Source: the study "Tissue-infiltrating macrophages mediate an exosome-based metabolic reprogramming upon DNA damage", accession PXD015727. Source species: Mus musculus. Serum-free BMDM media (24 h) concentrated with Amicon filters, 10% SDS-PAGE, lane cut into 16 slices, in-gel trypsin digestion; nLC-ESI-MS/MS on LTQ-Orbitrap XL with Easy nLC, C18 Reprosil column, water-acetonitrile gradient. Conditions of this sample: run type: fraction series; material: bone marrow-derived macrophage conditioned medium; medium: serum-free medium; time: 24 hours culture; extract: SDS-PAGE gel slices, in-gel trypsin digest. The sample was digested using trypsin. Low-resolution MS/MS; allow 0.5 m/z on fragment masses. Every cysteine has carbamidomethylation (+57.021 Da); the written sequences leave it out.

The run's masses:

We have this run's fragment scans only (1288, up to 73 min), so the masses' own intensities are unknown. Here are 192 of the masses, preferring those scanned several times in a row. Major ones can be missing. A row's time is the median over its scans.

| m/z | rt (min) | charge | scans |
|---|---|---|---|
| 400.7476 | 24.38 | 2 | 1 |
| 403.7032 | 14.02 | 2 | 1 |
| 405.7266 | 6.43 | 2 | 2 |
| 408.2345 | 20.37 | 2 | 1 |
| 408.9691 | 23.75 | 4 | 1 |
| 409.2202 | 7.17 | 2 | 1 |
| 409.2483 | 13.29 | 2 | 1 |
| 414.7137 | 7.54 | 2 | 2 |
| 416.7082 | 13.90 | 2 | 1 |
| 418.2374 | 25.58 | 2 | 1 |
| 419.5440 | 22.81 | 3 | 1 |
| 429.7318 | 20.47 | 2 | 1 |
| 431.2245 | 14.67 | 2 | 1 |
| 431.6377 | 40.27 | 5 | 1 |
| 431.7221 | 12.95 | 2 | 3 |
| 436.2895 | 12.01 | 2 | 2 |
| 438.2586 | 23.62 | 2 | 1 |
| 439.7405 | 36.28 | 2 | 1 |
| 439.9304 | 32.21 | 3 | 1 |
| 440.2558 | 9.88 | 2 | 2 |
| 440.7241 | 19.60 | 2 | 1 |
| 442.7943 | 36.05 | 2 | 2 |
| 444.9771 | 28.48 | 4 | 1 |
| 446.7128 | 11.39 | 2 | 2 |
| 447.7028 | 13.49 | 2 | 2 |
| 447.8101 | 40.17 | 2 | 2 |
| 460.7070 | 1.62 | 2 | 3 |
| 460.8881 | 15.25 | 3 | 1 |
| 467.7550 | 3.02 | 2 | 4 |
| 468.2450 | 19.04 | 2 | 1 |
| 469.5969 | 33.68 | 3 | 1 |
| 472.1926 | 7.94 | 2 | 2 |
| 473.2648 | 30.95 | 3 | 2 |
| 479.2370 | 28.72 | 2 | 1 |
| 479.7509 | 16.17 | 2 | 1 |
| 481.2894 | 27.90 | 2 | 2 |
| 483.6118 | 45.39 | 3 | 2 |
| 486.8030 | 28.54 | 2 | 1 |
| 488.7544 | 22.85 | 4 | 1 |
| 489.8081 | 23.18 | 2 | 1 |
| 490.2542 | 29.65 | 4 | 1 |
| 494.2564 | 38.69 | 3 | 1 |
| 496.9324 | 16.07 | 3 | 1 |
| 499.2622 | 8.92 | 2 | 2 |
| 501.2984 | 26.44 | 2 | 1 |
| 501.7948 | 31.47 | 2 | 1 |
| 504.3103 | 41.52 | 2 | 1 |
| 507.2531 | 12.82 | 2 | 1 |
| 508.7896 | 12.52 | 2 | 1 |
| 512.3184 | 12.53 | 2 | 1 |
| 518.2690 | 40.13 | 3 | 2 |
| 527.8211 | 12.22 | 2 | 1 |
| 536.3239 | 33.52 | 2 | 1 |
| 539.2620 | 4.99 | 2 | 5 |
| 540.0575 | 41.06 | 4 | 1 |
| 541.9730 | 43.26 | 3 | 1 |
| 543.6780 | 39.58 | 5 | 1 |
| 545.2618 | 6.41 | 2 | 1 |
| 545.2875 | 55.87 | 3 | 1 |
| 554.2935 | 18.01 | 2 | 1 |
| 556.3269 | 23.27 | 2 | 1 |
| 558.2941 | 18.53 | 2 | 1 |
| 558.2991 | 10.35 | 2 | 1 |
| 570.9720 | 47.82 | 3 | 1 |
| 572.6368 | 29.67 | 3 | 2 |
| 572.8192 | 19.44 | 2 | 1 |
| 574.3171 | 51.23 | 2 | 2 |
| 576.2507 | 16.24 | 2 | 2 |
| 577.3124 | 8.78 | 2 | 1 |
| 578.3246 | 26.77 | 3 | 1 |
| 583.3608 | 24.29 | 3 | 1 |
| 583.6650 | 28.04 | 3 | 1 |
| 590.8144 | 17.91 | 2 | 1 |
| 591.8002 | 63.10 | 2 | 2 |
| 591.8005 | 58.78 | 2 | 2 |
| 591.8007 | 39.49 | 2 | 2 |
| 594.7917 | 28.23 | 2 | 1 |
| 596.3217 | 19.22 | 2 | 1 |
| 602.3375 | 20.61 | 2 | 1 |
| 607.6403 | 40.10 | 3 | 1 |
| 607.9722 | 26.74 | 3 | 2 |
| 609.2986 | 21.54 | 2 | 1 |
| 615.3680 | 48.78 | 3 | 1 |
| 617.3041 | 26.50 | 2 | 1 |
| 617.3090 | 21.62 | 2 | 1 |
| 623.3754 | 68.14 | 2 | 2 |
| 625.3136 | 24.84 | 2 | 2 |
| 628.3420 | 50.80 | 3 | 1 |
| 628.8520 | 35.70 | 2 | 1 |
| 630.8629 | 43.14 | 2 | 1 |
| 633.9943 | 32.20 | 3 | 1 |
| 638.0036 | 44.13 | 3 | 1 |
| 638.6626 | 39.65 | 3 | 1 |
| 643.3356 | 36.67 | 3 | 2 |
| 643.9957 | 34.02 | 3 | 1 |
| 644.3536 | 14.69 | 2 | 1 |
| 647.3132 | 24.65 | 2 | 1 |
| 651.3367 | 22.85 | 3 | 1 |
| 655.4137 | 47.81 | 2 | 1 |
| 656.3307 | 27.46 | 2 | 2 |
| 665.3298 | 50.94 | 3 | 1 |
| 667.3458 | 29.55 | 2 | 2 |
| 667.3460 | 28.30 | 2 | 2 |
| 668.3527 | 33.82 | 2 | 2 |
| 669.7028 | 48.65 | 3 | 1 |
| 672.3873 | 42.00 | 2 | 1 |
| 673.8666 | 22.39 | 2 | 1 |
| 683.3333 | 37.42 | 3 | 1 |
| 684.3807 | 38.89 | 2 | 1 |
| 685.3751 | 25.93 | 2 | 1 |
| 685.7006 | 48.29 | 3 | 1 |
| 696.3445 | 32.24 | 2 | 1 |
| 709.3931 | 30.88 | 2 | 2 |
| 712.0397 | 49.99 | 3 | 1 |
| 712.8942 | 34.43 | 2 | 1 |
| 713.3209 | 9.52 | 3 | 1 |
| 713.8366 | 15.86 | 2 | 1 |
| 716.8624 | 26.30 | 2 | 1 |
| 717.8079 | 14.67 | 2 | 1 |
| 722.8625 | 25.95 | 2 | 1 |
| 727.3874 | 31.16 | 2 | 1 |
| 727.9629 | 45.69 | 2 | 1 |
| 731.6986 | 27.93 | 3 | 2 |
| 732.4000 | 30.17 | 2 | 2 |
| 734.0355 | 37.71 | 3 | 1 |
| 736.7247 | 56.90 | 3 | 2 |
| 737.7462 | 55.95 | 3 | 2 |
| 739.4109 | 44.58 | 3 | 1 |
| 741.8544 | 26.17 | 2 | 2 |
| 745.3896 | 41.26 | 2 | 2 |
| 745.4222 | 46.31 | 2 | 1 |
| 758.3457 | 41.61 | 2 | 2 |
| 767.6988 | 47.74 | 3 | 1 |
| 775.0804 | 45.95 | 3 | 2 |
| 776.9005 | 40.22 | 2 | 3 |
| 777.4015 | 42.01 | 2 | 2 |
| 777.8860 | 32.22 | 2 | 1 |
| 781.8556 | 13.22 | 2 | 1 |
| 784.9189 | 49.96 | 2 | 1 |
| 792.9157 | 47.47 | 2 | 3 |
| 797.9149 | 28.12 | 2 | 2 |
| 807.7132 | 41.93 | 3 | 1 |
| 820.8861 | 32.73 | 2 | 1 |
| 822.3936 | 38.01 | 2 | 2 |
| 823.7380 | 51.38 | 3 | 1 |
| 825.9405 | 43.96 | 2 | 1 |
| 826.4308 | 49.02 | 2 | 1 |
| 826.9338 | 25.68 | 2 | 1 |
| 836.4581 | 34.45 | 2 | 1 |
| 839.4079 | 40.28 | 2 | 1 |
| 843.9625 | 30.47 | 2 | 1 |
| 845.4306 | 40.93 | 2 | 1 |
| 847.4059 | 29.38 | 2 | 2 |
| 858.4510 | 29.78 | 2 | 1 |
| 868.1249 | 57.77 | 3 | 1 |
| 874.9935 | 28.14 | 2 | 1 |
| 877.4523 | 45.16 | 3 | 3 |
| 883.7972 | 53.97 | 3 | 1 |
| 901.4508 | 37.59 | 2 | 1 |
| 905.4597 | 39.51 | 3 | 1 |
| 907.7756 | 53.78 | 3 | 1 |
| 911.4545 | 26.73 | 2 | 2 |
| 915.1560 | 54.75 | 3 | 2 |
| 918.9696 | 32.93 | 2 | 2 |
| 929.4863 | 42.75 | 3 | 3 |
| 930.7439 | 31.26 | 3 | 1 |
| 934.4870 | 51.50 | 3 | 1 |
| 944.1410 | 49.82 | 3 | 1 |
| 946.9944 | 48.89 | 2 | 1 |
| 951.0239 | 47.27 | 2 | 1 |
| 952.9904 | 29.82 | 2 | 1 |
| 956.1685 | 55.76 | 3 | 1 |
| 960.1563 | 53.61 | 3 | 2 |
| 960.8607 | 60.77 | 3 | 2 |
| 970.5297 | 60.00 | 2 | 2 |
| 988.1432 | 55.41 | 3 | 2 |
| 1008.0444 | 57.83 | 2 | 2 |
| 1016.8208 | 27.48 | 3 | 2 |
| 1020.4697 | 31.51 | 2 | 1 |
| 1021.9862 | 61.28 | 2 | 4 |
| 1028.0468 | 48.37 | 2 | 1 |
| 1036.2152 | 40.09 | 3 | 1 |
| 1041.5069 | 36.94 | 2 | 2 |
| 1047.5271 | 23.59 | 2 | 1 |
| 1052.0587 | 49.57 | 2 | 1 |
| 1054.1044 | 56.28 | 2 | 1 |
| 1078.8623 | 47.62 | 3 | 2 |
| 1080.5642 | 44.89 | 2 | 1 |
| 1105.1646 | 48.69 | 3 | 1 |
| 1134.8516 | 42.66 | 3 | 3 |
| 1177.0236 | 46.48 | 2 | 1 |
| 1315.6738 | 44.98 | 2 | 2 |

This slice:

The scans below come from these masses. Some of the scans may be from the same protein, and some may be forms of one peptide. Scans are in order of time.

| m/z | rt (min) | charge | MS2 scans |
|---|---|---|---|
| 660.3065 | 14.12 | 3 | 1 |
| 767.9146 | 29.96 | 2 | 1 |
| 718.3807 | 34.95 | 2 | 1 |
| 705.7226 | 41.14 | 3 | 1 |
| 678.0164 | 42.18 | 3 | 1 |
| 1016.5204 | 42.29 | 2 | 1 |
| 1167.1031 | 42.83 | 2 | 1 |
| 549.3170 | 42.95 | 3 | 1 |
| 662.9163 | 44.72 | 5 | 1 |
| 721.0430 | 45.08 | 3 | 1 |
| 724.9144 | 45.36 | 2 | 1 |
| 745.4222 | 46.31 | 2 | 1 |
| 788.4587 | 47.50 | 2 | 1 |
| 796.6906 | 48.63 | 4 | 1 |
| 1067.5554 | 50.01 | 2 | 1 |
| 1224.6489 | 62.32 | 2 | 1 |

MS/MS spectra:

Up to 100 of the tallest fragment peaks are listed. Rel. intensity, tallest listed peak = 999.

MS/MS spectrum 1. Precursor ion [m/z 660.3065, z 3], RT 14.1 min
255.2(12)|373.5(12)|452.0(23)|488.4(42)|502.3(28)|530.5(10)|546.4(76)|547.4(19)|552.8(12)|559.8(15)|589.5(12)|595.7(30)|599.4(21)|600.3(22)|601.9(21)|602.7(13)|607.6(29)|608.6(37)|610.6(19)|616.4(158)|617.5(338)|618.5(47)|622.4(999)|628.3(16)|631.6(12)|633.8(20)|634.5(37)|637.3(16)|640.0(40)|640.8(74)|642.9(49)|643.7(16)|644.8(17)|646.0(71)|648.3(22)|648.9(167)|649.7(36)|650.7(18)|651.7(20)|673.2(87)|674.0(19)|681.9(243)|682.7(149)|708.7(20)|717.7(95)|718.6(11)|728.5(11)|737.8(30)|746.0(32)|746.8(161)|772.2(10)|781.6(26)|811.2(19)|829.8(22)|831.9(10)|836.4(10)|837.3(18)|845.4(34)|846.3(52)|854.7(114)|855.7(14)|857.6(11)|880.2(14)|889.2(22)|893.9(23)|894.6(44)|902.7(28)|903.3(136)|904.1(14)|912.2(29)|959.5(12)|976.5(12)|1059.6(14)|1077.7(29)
Best candidate: RMNM(+15.99)ELQLQGDSAQGER, probability 30%; RM(+15.99)NMELQLQGDSAQGER, probability 15%; AEPHTASSHDAEEDELLK, probability 5%
Peak labels for the first candidate:
846.3: y15^2
746.0: b13^2

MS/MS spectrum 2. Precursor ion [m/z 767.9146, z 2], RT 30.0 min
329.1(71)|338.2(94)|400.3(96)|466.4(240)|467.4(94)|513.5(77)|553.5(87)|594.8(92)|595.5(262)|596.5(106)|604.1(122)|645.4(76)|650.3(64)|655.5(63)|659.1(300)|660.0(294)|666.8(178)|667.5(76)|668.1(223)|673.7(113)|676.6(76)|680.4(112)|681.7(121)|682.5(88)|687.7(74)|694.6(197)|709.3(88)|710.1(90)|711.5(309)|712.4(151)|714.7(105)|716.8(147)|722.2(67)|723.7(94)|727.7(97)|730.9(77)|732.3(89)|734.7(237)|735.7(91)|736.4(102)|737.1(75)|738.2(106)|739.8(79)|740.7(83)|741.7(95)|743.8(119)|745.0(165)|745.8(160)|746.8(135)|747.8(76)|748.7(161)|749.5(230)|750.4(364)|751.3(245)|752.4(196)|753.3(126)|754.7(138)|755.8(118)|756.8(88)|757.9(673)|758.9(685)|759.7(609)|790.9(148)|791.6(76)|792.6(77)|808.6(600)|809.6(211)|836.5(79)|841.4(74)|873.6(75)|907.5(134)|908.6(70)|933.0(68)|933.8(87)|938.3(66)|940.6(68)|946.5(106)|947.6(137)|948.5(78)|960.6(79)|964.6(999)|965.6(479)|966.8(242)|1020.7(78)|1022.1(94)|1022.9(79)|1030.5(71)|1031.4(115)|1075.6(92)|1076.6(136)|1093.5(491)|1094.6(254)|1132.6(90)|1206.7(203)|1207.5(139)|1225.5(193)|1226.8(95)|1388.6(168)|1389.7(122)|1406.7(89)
Best candidate: LSQLEGVNVERYK, probability 99%
Peak labels:
466.4: y3
595.5: y4
694.6: y5
808.6: y6
907.5: y7
964.6: y8
1093.5: y9
1206.7: y10
604.1: y10^2
668.1: y11^2
711.5: y12^2
329.1: b3
727.7: b7
841.4: b8
940.6: b9
676.6: y5-H2O
791.6: y6-NH3
947.6: y8-NH3
1076.6: y9-NH3
553.5: b5-H2O
758.9: prec-H2O^2
467.4: y3+i
596.5: y4+i
809.6: y6+i
908.6: y7+i
948.5: y8-NH3+i
965.6: y8+i
1094.6: y9+i

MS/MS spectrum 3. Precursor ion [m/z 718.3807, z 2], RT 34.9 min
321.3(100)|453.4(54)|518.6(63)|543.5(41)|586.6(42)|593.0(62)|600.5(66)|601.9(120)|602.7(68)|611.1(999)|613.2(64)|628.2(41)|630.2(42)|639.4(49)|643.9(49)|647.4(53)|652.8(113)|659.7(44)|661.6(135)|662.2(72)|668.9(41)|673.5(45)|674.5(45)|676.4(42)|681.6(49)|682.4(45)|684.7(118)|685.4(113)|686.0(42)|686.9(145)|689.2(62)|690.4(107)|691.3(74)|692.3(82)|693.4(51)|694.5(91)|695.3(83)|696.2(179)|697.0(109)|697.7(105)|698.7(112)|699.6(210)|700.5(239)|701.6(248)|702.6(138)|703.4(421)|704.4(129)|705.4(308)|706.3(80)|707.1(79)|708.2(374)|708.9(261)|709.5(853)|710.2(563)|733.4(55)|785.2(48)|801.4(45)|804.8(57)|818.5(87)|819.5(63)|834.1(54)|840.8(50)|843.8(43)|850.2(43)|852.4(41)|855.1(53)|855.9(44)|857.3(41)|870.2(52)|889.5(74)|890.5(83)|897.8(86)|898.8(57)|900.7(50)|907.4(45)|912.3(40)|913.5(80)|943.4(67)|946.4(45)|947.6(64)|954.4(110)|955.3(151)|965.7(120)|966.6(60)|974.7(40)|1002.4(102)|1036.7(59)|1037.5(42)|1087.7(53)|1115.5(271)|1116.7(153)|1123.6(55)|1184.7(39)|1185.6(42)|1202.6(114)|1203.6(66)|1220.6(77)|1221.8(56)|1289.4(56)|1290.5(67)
Best candidate: GGTPSAFDRILSSK, probability 99%
Peak labels:
321.3: y3
703.4: y6
818.5: y7
965.7: y8
1036.7: y9
1123.6: y10
1220.6: y11
611.1: y11^2
661.6: y12^2
733.4: b8
889.5: b9
1002.4: b10
1115.5: b11
1202.6: b12
685.4: y6-H2O
947.6: y8-H2O
1184.7: b12-H2O
1185.6: b12-NH3
601.9: b12^2 or y11-H2O^2
709.5: prec-H2O^2
704.4: y6+i
966.6: y8+i
1037.5: y9+i
1116.7: b11+i

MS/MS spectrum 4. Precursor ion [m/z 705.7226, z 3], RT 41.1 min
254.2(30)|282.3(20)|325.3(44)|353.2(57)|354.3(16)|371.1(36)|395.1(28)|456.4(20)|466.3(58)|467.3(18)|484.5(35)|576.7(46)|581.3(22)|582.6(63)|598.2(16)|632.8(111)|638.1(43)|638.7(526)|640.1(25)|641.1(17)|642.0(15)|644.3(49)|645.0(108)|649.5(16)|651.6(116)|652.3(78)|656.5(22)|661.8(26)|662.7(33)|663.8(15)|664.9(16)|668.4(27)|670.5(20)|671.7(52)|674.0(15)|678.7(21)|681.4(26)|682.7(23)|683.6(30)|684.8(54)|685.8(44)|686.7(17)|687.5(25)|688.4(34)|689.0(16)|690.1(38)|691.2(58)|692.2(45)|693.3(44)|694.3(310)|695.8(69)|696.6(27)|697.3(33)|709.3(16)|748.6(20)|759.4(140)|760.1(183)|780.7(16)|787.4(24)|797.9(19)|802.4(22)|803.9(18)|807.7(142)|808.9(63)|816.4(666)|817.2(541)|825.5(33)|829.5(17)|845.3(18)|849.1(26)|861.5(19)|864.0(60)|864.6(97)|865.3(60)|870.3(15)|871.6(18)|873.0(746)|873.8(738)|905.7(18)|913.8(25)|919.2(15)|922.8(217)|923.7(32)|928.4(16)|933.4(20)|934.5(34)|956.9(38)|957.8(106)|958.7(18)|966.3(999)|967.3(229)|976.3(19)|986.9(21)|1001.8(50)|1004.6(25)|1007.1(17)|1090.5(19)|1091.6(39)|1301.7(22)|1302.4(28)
Best candidate: LASVLNTDPALDSELTSKLK, probability 99%
Peak labels:
1301.7: y12
651.6: y12^2
759.4: y14^2
816.4: y15^2
873.0: y16^2
922.8: y17^2
966.3: y18^2
1001.8: y19^2
371.1: b4
484.5: b5
864.6: b17^2
807.7: y15-H2O^2
254.2: b3-H2O
353.2: b4-H2O
466.3: b5-H2O
581.3: b6-NH3
681.4: b7-H2O
354.3: b4-H2O+i
467.3: b5-H2O+i

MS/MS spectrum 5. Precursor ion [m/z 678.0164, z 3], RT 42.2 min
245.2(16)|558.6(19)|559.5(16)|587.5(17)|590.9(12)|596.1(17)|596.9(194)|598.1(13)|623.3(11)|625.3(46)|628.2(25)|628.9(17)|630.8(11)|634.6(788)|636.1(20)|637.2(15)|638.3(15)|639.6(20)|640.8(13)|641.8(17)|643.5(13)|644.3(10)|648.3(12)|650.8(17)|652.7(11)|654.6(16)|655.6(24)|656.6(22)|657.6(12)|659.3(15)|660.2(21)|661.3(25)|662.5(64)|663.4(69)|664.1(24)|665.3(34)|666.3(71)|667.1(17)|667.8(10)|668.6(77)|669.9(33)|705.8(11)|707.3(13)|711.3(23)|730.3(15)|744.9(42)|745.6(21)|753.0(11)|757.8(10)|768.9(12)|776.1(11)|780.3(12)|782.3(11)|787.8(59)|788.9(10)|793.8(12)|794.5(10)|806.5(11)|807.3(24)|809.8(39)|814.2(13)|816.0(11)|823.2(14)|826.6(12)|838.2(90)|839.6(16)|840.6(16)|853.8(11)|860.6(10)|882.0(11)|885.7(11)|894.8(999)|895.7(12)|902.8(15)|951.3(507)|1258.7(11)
Best candidate: SRRESPESEGPIYEGLIL, probability 90%
Peak labels:
663.4: b12^2
744.9: b13^2
809.8: b14^2
838.2: b15^2
596.9: b16^3
951.3: b17^2
634.6: b17^3
894.8: b16^2 or y16^2

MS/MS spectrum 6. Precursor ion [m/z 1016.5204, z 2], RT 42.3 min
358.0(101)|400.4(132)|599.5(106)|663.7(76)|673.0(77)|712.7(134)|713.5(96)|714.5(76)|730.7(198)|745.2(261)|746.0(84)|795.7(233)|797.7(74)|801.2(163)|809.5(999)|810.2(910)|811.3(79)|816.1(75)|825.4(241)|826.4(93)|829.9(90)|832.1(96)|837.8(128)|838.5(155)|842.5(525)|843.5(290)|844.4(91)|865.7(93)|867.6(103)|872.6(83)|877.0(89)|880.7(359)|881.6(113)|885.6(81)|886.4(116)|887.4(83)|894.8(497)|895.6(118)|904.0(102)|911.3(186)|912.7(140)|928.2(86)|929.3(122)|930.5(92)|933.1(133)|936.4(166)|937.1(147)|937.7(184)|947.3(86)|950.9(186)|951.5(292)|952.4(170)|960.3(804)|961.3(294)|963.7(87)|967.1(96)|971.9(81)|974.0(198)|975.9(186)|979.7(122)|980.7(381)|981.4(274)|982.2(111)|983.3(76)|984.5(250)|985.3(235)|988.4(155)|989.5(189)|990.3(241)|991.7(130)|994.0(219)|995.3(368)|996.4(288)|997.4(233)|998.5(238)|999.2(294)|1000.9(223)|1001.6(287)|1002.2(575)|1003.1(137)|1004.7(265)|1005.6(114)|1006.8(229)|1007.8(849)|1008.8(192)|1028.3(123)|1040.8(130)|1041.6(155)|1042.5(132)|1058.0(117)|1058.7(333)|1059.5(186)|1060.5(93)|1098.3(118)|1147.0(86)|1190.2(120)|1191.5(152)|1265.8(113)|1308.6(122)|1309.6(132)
Best candidate: SRRESPESEGPIYEGLIL, probability 99%
Peak labels:
400.4: b3
842.5: b7
929.3: b8
1058.7: b9
663.7: b12^2
809.5: b14^2
825.4: b7-NH3
911.3: b8-H2O
894.8: y16^2 or b16^2
1007.8: prec-H2O^2
826.4: b7-NH3+i
843.5: b7+i
1059.5: b9+i

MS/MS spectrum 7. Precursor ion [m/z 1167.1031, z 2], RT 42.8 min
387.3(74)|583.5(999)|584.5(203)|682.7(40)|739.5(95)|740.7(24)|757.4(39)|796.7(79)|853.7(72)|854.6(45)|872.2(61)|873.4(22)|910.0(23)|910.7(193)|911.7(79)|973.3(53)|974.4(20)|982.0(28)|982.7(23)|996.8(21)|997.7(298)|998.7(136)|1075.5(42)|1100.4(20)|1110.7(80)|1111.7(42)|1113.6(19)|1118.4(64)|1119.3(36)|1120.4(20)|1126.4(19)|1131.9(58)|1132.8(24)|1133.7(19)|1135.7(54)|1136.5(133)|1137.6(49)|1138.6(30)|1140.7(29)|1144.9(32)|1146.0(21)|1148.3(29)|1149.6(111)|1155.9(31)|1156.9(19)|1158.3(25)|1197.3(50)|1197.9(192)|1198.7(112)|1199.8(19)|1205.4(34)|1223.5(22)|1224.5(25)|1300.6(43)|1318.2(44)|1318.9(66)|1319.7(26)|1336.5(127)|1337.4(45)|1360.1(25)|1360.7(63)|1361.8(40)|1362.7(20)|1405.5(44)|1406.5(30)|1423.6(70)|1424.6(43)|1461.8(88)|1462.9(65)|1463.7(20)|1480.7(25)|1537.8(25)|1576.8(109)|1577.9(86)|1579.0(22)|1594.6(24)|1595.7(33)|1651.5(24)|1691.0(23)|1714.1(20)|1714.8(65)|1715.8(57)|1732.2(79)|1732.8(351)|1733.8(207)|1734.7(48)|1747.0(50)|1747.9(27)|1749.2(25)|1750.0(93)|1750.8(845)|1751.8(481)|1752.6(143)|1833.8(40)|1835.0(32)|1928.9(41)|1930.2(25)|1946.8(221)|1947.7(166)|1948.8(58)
Best candidate: ALADESGLDTYSLSGGGGVPVLVR, probability 99%
Peak labels:
387.3: y3
583.5: y5
682.7: y6
739.5: y7
796.7: y8
853.7: y9
910.7: y10
997.7: y11
1110.7: y12
1197.9: y13
1360.7: y14
1461.8: y15
1576.8: y16
1747.0: y18
982.0: y20^2
757.4: b8
1136.5: b11
1223.5: b12
1336.5: b13
1423.6: b14
1480.7: b15
1537.8: b16
1594.6: b17
1750.8: b19
1946.8: b21
1118.4: b11-H2O
1405.5: b14-H2O
1732.8: b19-H2O
1928.9: b21-H2O
584.5: y5+i
740.7: y7+i
911.7: y10+i
998.7: y11+i
1111.7: y12+i
1119.3: b11-H2O+i
1137.6: b11+i
1337.4: b13+i
1361.8: y14+i
1406.5: b14-H2O+i
1424.6: b14+i
1462.9: y15+i
1577.9: y16+i
1733.8: b19-H2O+i
1747.9: y18+i
1751.8: b19+i
1947.7: b21+i

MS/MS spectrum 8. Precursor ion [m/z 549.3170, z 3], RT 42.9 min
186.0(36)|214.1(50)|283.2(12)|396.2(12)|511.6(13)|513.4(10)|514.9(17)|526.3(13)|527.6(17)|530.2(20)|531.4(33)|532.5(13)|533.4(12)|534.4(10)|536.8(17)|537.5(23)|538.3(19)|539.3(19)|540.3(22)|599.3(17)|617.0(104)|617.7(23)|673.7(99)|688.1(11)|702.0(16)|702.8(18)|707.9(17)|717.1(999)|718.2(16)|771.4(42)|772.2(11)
Best candidate: NVSLGNVLAVAYAAKR, probability 90%
Peak labels:
531.4: y10^2
617.0: y12^2
673.7: y13^2
717.1: y14^2
214.1: b2
186.0: a2

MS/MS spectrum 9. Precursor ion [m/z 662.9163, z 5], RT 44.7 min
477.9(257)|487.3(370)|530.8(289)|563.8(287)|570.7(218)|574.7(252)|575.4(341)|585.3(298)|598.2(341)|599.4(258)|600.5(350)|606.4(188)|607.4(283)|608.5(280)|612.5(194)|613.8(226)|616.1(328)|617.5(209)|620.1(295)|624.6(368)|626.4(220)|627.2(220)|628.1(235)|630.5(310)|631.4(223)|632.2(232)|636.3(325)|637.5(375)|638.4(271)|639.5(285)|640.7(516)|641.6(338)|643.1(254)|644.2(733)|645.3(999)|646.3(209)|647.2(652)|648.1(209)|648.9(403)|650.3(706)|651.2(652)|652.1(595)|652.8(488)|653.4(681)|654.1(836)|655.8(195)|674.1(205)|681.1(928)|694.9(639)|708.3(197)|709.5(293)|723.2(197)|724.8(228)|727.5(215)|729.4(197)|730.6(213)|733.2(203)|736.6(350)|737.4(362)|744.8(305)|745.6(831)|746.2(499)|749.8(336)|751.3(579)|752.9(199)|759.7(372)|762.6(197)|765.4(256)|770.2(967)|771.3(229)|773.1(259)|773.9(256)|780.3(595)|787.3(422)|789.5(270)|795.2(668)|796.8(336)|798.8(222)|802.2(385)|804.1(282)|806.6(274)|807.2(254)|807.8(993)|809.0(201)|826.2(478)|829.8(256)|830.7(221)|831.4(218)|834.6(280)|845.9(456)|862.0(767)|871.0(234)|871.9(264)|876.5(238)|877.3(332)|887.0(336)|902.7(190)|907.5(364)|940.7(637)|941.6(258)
Best candidate: AYAANSHQEQM(+15.99)LAQYVESFTQGSIEAHKR, probability 90%
Peak labels:
795.2: y14^2
876.5: y15^2
940.7: y16^2
862.0: b15^2

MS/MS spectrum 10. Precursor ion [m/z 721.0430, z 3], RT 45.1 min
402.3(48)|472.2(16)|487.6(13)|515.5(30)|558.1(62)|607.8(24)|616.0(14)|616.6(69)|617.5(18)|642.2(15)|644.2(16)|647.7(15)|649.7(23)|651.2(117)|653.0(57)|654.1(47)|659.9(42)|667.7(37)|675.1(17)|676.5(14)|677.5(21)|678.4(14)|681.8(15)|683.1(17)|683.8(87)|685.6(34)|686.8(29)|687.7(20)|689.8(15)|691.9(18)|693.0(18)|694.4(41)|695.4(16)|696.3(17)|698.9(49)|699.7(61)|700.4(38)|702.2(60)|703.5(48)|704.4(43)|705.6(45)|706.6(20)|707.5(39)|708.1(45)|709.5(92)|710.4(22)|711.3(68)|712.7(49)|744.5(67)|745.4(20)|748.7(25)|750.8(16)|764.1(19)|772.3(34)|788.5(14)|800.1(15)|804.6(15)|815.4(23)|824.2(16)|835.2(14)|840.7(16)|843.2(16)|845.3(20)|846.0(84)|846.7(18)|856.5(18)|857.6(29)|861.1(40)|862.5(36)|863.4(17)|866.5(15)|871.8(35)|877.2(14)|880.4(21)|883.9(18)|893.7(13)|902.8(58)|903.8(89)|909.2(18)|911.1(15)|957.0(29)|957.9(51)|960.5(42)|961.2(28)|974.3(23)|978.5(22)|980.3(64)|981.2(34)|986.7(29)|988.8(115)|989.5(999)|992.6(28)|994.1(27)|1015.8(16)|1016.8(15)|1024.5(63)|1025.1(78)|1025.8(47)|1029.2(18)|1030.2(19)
Best candidate: LAGDDM(+15.99)EISVKELQTILNR, probability 99%
Peak labels:
402.3: y3
616.6: y5
744.5: y6
857.6: y7
986.7: y8
651.2: y11^2
988.8: y17^2
683.8: y18^3
709.5: b13^2
617.5: y5+i
745.4: y6+i

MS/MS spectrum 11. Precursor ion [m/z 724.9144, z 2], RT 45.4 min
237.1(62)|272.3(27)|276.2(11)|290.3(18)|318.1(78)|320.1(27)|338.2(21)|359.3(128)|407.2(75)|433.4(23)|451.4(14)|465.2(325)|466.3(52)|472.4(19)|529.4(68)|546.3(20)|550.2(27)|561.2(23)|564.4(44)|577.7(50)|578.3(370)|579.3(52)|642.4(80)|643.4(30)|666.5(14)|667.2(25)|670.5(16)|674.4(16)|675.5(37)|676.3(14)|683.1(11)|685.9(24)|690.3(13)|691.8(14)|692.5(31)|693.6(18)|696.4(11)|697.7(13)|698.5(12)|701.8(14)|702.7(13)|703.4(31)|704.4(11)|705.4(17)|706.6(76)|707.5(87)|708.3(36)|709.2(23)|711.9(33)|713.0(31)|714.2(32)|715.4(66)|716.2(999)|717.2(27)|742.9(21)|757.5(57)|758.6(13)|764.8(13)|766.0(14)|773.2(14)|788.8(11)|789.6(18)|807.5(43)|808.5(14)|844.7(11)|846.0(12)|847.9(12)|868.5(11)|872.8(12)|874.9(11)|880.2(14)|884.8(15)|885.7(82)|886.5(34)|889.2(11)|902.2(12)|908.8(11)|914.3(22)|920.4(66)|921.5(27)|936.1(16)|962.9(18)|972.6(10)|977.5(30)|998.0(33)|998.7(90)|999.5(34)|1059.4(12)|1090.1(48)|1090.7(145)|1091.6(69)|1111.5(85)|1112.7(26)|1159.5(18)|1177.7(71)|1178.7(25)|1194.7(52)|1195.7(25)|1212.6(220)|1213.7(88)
Best candidate: VHTILQDLGLSPR, probability 99%
Peak labels:
272.3: y2
359.3: y3
529.4: y5
642.4: y6
757.5: y7
885.7: y8
998.7: y9
1111.5: y10
1212.6: y11
237.1: b2
338.2: b3
564.4: b5
692.5: b6
807.5: b7
977.5: b9
1090.7: b10
1177.7: b11
1194.7: y11-H2O
320.1: b3-H2O
433.4: b4-H2O
716.2: prec-H2O^2
643.4: y6+i
693.6: b6+i
758.6: y7+i
808.5: b7+i
886.5: y8+i
999.5: y9+i
1091.6: b10+i
1112.7: y10+i
1178.7: b11+i
1213.7: y11+i

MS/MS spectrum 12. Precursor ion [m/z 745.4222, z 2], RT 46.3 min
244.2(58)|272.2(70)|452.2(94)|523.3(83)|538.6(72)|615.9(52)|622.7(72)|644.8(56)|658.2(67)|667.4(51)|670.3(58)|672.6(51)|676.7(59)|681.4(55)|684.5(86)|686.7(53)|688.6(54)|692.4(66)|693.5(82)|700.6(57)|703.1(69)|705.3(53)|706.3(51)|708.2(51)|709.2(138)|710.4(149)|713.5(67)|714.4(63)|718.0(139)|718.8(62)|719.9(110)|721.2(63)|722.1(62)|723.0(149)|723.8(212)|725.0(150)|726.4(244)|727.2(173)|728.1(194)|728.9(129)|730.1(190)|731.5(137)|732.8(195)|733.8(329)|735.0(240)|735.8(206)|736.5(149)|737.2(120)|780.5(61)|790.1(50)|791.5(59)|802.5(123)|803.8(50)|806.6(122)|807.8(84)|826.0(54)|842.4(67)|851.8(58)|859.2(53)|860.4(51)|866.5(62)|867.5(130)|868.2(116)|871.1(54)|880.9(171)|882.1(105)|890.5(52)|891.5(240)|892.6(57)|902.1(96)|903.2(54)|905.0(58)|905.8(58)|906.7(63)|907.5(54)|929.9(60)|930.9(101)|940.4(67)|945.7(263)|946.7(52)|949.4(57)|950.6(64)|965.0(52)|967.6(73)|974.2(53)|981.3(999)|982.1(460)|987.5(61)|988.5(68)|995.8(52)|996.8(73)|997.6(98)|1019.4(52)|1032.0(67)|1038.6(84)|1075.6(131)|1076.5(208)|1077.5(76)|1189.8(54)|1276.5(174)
Best candidate: NVSLGNVLAVAYAAK, probability 90%
Peak labels:
452.2: y4
523.3: y5
693.5: y7
806.6: y8
1076.5: y11
1189.8: y12
1276.5: y13
684.5: b7
967.6: b10
1038.6: b11
272.2: y3-NH3
667.4: b7-NH3
780.5: b8-NH3
950.6: b10-NH3
736.5: prec-H2O^2
1077.5: y11+i

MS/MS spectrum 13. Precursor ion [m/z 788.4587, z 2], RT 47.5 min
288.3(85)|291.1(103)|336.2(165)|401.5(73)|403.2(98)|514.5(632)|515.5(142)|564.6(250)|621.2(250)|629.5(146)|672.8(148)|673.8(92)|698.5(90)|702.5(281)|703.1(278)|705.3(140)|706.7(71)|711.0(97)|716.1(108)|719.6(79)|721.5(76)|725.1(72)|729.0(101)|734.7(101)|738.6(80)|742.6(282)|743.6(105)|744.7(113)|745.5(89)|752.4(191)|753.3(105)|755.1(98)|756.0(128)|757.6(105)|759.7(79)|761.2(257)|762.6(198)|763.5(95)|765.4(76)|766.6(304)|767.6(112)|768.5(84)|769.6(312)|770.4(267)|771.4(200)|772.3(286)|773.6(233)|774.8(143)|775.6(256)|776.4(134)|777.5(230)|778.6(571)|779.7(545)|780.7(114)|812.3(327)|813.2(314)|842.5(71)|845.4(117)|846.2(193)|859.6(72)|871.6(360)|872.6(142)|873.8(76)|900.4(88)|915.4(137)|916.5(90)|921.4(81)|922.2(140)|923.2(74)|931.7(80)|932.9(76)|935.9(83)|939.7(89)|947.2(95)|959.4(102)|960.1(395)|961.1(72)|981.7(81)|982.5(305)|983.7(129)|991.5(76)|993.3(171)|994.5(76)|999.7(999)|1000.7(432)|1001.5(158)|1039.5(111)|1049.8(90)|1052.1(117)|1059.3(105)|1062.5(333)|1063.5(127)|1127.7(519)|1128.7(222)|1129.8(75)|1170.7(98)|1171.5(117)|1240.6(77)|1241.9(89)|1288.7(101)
Best candidate: TAYLKQELDLLLR, probability 99%
Peak labels:
288.3: y2
401.5: y3
514.5: y4
629.5: y5
742.6: y6
871.6: y7
999.7: y8
1127.7: y9
564.6: y9^2
621.2: y10^2
702.5: y11^2
336.2: b3
705.3: b6
1062.5: b9
1288.7: b11
515.5: y4+i
743.6: y6+i
872.6: y7+i
1000.7: y8+i
1063.5: b9+i
1128.7: y9+i

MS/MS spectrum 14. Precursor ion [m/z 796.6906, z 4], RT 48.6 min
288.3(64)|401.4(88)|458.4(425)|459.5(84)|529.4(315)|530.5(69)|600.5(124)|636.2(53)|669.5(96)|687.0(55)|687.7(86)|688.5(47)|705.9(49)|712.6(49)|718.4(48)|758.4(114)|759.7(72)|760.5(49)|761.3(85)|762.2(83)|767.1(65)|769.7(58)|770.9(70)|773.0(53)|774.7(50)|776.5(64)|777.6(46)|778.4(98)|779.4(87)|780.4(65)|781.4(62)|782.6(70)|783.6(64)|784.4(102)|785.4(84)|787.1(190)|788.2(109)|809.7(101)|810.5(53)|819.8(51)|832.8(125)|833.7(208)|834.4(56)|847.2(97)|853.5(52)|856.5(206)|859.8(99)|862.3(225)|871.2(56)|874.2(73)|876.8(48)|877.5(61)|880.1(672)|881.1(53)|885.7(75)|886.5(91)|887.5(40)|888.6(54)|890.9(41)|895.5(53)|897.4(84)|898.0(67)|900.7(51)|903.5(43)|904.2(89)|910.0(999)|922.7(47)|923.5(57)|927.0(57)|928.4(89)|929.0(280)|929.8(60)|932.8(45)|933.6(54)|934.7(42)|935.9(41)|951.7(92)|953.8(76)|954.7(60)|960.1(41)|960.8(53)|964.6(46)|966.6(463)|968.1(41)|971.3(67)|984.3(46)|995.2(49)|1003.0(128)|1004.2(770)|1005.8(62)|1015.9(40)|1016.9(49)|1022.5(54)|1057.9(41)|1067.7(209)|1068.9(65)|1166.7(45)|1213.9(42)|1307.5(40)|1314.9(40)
Best candidate: KLIVQPNTRLEGSEVQLVEYEASAAGLIR, probability 99%
Peak labels:
288.3: y2
401.4: y3
458.4: y4
529.4: y5
600.5: y6
758.4: y8
832.8: b15^2
897.4: b16^2
953.8: b17^2
1213.9: b21^2
910.0: b25^3
966.6: b27^3
1004.2: b28^3
669.5: y7-H2O or b18^3
809.7: b21^3 or y15^2
862.3: b23^3 or y24-H2O^3
1067.7: y20^2 or b19^2
459.5: y4+i
530.5: y5+i

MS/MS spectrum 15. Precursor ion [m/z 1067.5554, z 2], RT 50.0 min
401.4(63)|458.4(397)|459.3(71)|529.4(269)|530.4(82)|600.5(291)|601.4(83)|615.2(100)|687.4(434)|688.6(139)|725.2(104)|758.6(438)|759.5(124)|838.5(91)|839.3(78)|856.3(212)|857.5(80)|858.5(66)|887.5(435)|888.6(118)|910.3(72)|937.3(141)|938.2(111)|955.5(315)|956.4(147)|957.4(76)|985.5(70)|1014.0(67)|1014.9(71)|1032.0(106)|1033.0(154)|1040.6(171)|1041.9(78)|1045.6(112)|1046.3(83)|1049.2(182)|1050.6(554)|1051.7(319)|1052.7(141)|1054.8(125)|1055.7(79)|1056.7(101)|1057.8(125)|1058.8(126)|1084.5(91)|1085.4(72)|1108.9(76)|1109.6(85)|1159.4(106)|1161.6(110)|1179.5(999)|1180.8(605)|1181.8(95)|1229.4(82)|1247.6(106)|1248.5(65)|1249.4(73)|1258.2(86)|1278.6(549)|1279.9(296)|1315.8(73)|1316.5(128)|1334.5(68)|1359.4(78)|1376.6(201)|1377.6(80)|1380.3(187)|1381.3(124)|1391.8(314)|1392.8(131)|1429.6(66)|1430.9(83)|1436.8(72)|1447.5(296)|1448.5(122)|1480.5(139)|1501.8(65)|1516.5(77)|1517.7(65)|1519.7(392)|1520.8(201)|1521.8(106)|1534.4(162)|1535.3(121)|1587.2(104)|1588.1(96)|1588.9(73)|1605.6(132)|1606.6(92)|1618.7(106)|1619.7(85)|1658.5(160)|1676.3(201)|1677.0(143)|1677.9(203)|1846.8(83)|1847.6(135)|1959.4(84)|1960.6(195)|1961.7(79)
Against scan 14, the neutral mass is about 1049.64 Da lighter. Shared peaks include that scan's y3, y4, y5, y6 and y8.
Best candidate: LEGSEVQLVEYEASAAGLIR, probability 99%
Peak labels:
401.4: y3
458.4: y4
529.4: y5
600.5: y6
687.4: y7
758.6: y8
887.5: y9
1050.6: y10
1179.5: y11
1278.6: y12
1391.8: y13
1519.7: y14
1618.7: y15
615.2: b6
856.3: b8
955.5: b9
1084.5: b10
1247.6: b11
1376.6: b12
1605.6: b15
1677.0: b16
1846.8: b18
1161.6: y11-H2O
1501.8: y14-H2O
725.2: b7-H2O
838.5: b8-H2O
1429.6: b13-H2O
1058.8: prec-H2O^2
459.3: y4+i
530.4: y5+i
601.4: y6+i
688.6: y7+i
759.5: y8+i
857.5: b8+i
888.6: y9+i
956.4: b9+i
1051.7: y10+i
1085.4: b10+i
1248.5: b11+i
1377.6: b12+i
1392.8: y13+i
1520.8: y14+i
1606.6: b15+i
1619.7: y15+i

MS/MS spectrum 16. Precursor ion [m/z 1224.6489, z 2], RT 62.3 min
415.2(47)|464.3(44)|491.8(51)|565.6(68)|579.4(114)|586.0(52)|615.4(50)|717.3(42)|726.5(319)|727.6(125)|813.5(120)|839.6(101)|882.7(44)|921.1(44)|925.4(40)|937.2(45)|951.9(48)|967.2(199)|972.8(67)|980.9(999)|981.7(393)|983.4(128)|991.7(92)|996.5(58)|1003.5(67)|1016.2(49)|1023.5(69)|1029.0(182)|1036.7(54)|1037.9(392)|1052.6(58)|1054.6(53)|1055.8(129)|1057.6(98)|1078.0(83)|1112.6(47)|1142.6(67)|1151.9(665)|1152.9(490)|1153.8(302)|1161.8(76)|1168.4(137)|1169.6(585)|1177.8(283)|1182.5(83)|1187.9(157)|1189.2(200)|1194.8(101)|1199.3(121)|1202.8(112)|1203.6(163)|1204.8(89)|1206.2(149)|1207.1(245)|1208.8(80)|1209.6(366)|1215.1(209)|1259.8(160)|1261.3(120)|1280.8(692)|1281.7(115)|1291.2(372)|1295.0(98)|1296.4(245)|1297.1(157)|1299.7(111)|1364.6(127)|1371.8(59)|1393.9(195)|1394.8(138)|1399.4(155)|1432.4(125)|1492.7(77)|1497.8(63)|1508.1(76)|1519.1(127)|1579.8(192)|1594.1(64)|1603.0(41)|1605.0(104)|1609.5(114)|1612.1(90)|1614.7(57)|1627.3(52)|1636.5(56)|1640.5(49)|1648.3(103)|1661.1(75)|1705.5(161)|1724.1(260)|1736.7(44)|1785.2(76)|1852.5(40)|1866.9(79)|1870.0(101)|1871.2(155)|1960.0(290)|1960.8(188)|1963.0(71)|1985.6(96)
Best candidate: EFVIPQEVILGAGQQLFDFAAR, probability 99%
Peak labels:
464.3: y4
579.4: y5
726.5: y6
839.6: y7
1280.8: y12
1393.9: y13
1960.0: y18
980.9: y18^2
1055.8: b9
1870.0: b17
925.4: b8-NH3
1208.8: b11-NH3
727.6: y6+i
1281.7: y12+i
1394.8: y13+i
1960.8: y18+i

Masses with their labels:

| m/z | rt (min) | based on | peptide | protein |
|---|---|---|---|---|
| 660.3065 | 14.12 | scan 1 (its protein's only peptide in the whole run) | RMNM(+15.99)ELQLQGDSAQGER (only a guess) | Cep250, if the peptide is right (rests on one peptide) |
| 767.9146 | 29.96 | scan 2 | LSQLEGVNVERYK | Vps35 |
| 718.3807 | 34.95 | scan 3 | GGTPSAFDRILSSK | Pfkl |
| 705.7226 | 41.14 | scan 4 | LASVLNTDPALDSELTSKLK | Dpp3 |
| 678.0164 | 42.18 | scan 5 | SRRESPESEGPIYEGLIL | Vps35 |
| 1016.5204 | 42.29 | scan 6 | SRRESPESEGPIYEGLIL | Vps35 |
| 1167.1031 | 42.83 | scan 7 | ALADESGLDTYSLSGGGGVPVLVR | Naglu |
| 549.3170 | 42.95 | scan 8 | NVSLGNVLAVAYAAKR | Dpp3 |
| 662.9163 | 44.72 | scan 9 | AYAANSHQEQM(+15.99)LAQYVESFTQGSIEAHKR | Dpp3 |
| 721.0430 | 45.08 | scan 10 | LAGDDM(+15.99)EISVKELQTILNR | Capn1 |
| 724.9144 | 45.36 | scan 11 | VHTILQDLGLSPR | Hk3 |
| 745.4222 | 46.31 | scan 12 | NVSLGNVLAVAYAAK | Dpp3 |
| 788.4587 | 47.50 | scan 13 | TAYLKQELDLLLR | Naglu |
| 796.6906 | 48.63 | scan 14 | KLIVQPNTRLEGSEVQLVEYEASAAGLIR | Dpp3 |
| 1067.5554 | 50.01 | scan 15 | LEGSEVQLVEYEASAAGLIR | Dpp3 |
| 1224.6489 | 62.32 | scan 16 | EFVIPQEVILGAGQQLFDFAAR | Hk3 |

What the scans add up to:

- Scans 2, 5 and 6: 2 peptides of Vacuolar protein sorting-associated protein 35 (Vps35, Q9EQH3). These scans cover residues 227-239 and 779-796 of its 796 residues.
- Scans 4, 8, 9, 12, 14 and 15: 6 peptides of Dipeptidyl peptidase 3 (Dpp3, Q99KK7). These scans cover residues 216-235, 267-295, 406-421 and 670-698 of its 738 residues.
- Scans 7 and 13: 2 peptides of Alpha-N-acetylglucosaminidase (Naglu, O88325). These scans cover residues 53-76 and 579-591 of its 739 residues.
- Scans 11 and 16: 2 peptides of Hexokinase-3 (Hk3, Q3TRM8). These scans cover residues 122-143 and 363-375 of its 922 residues.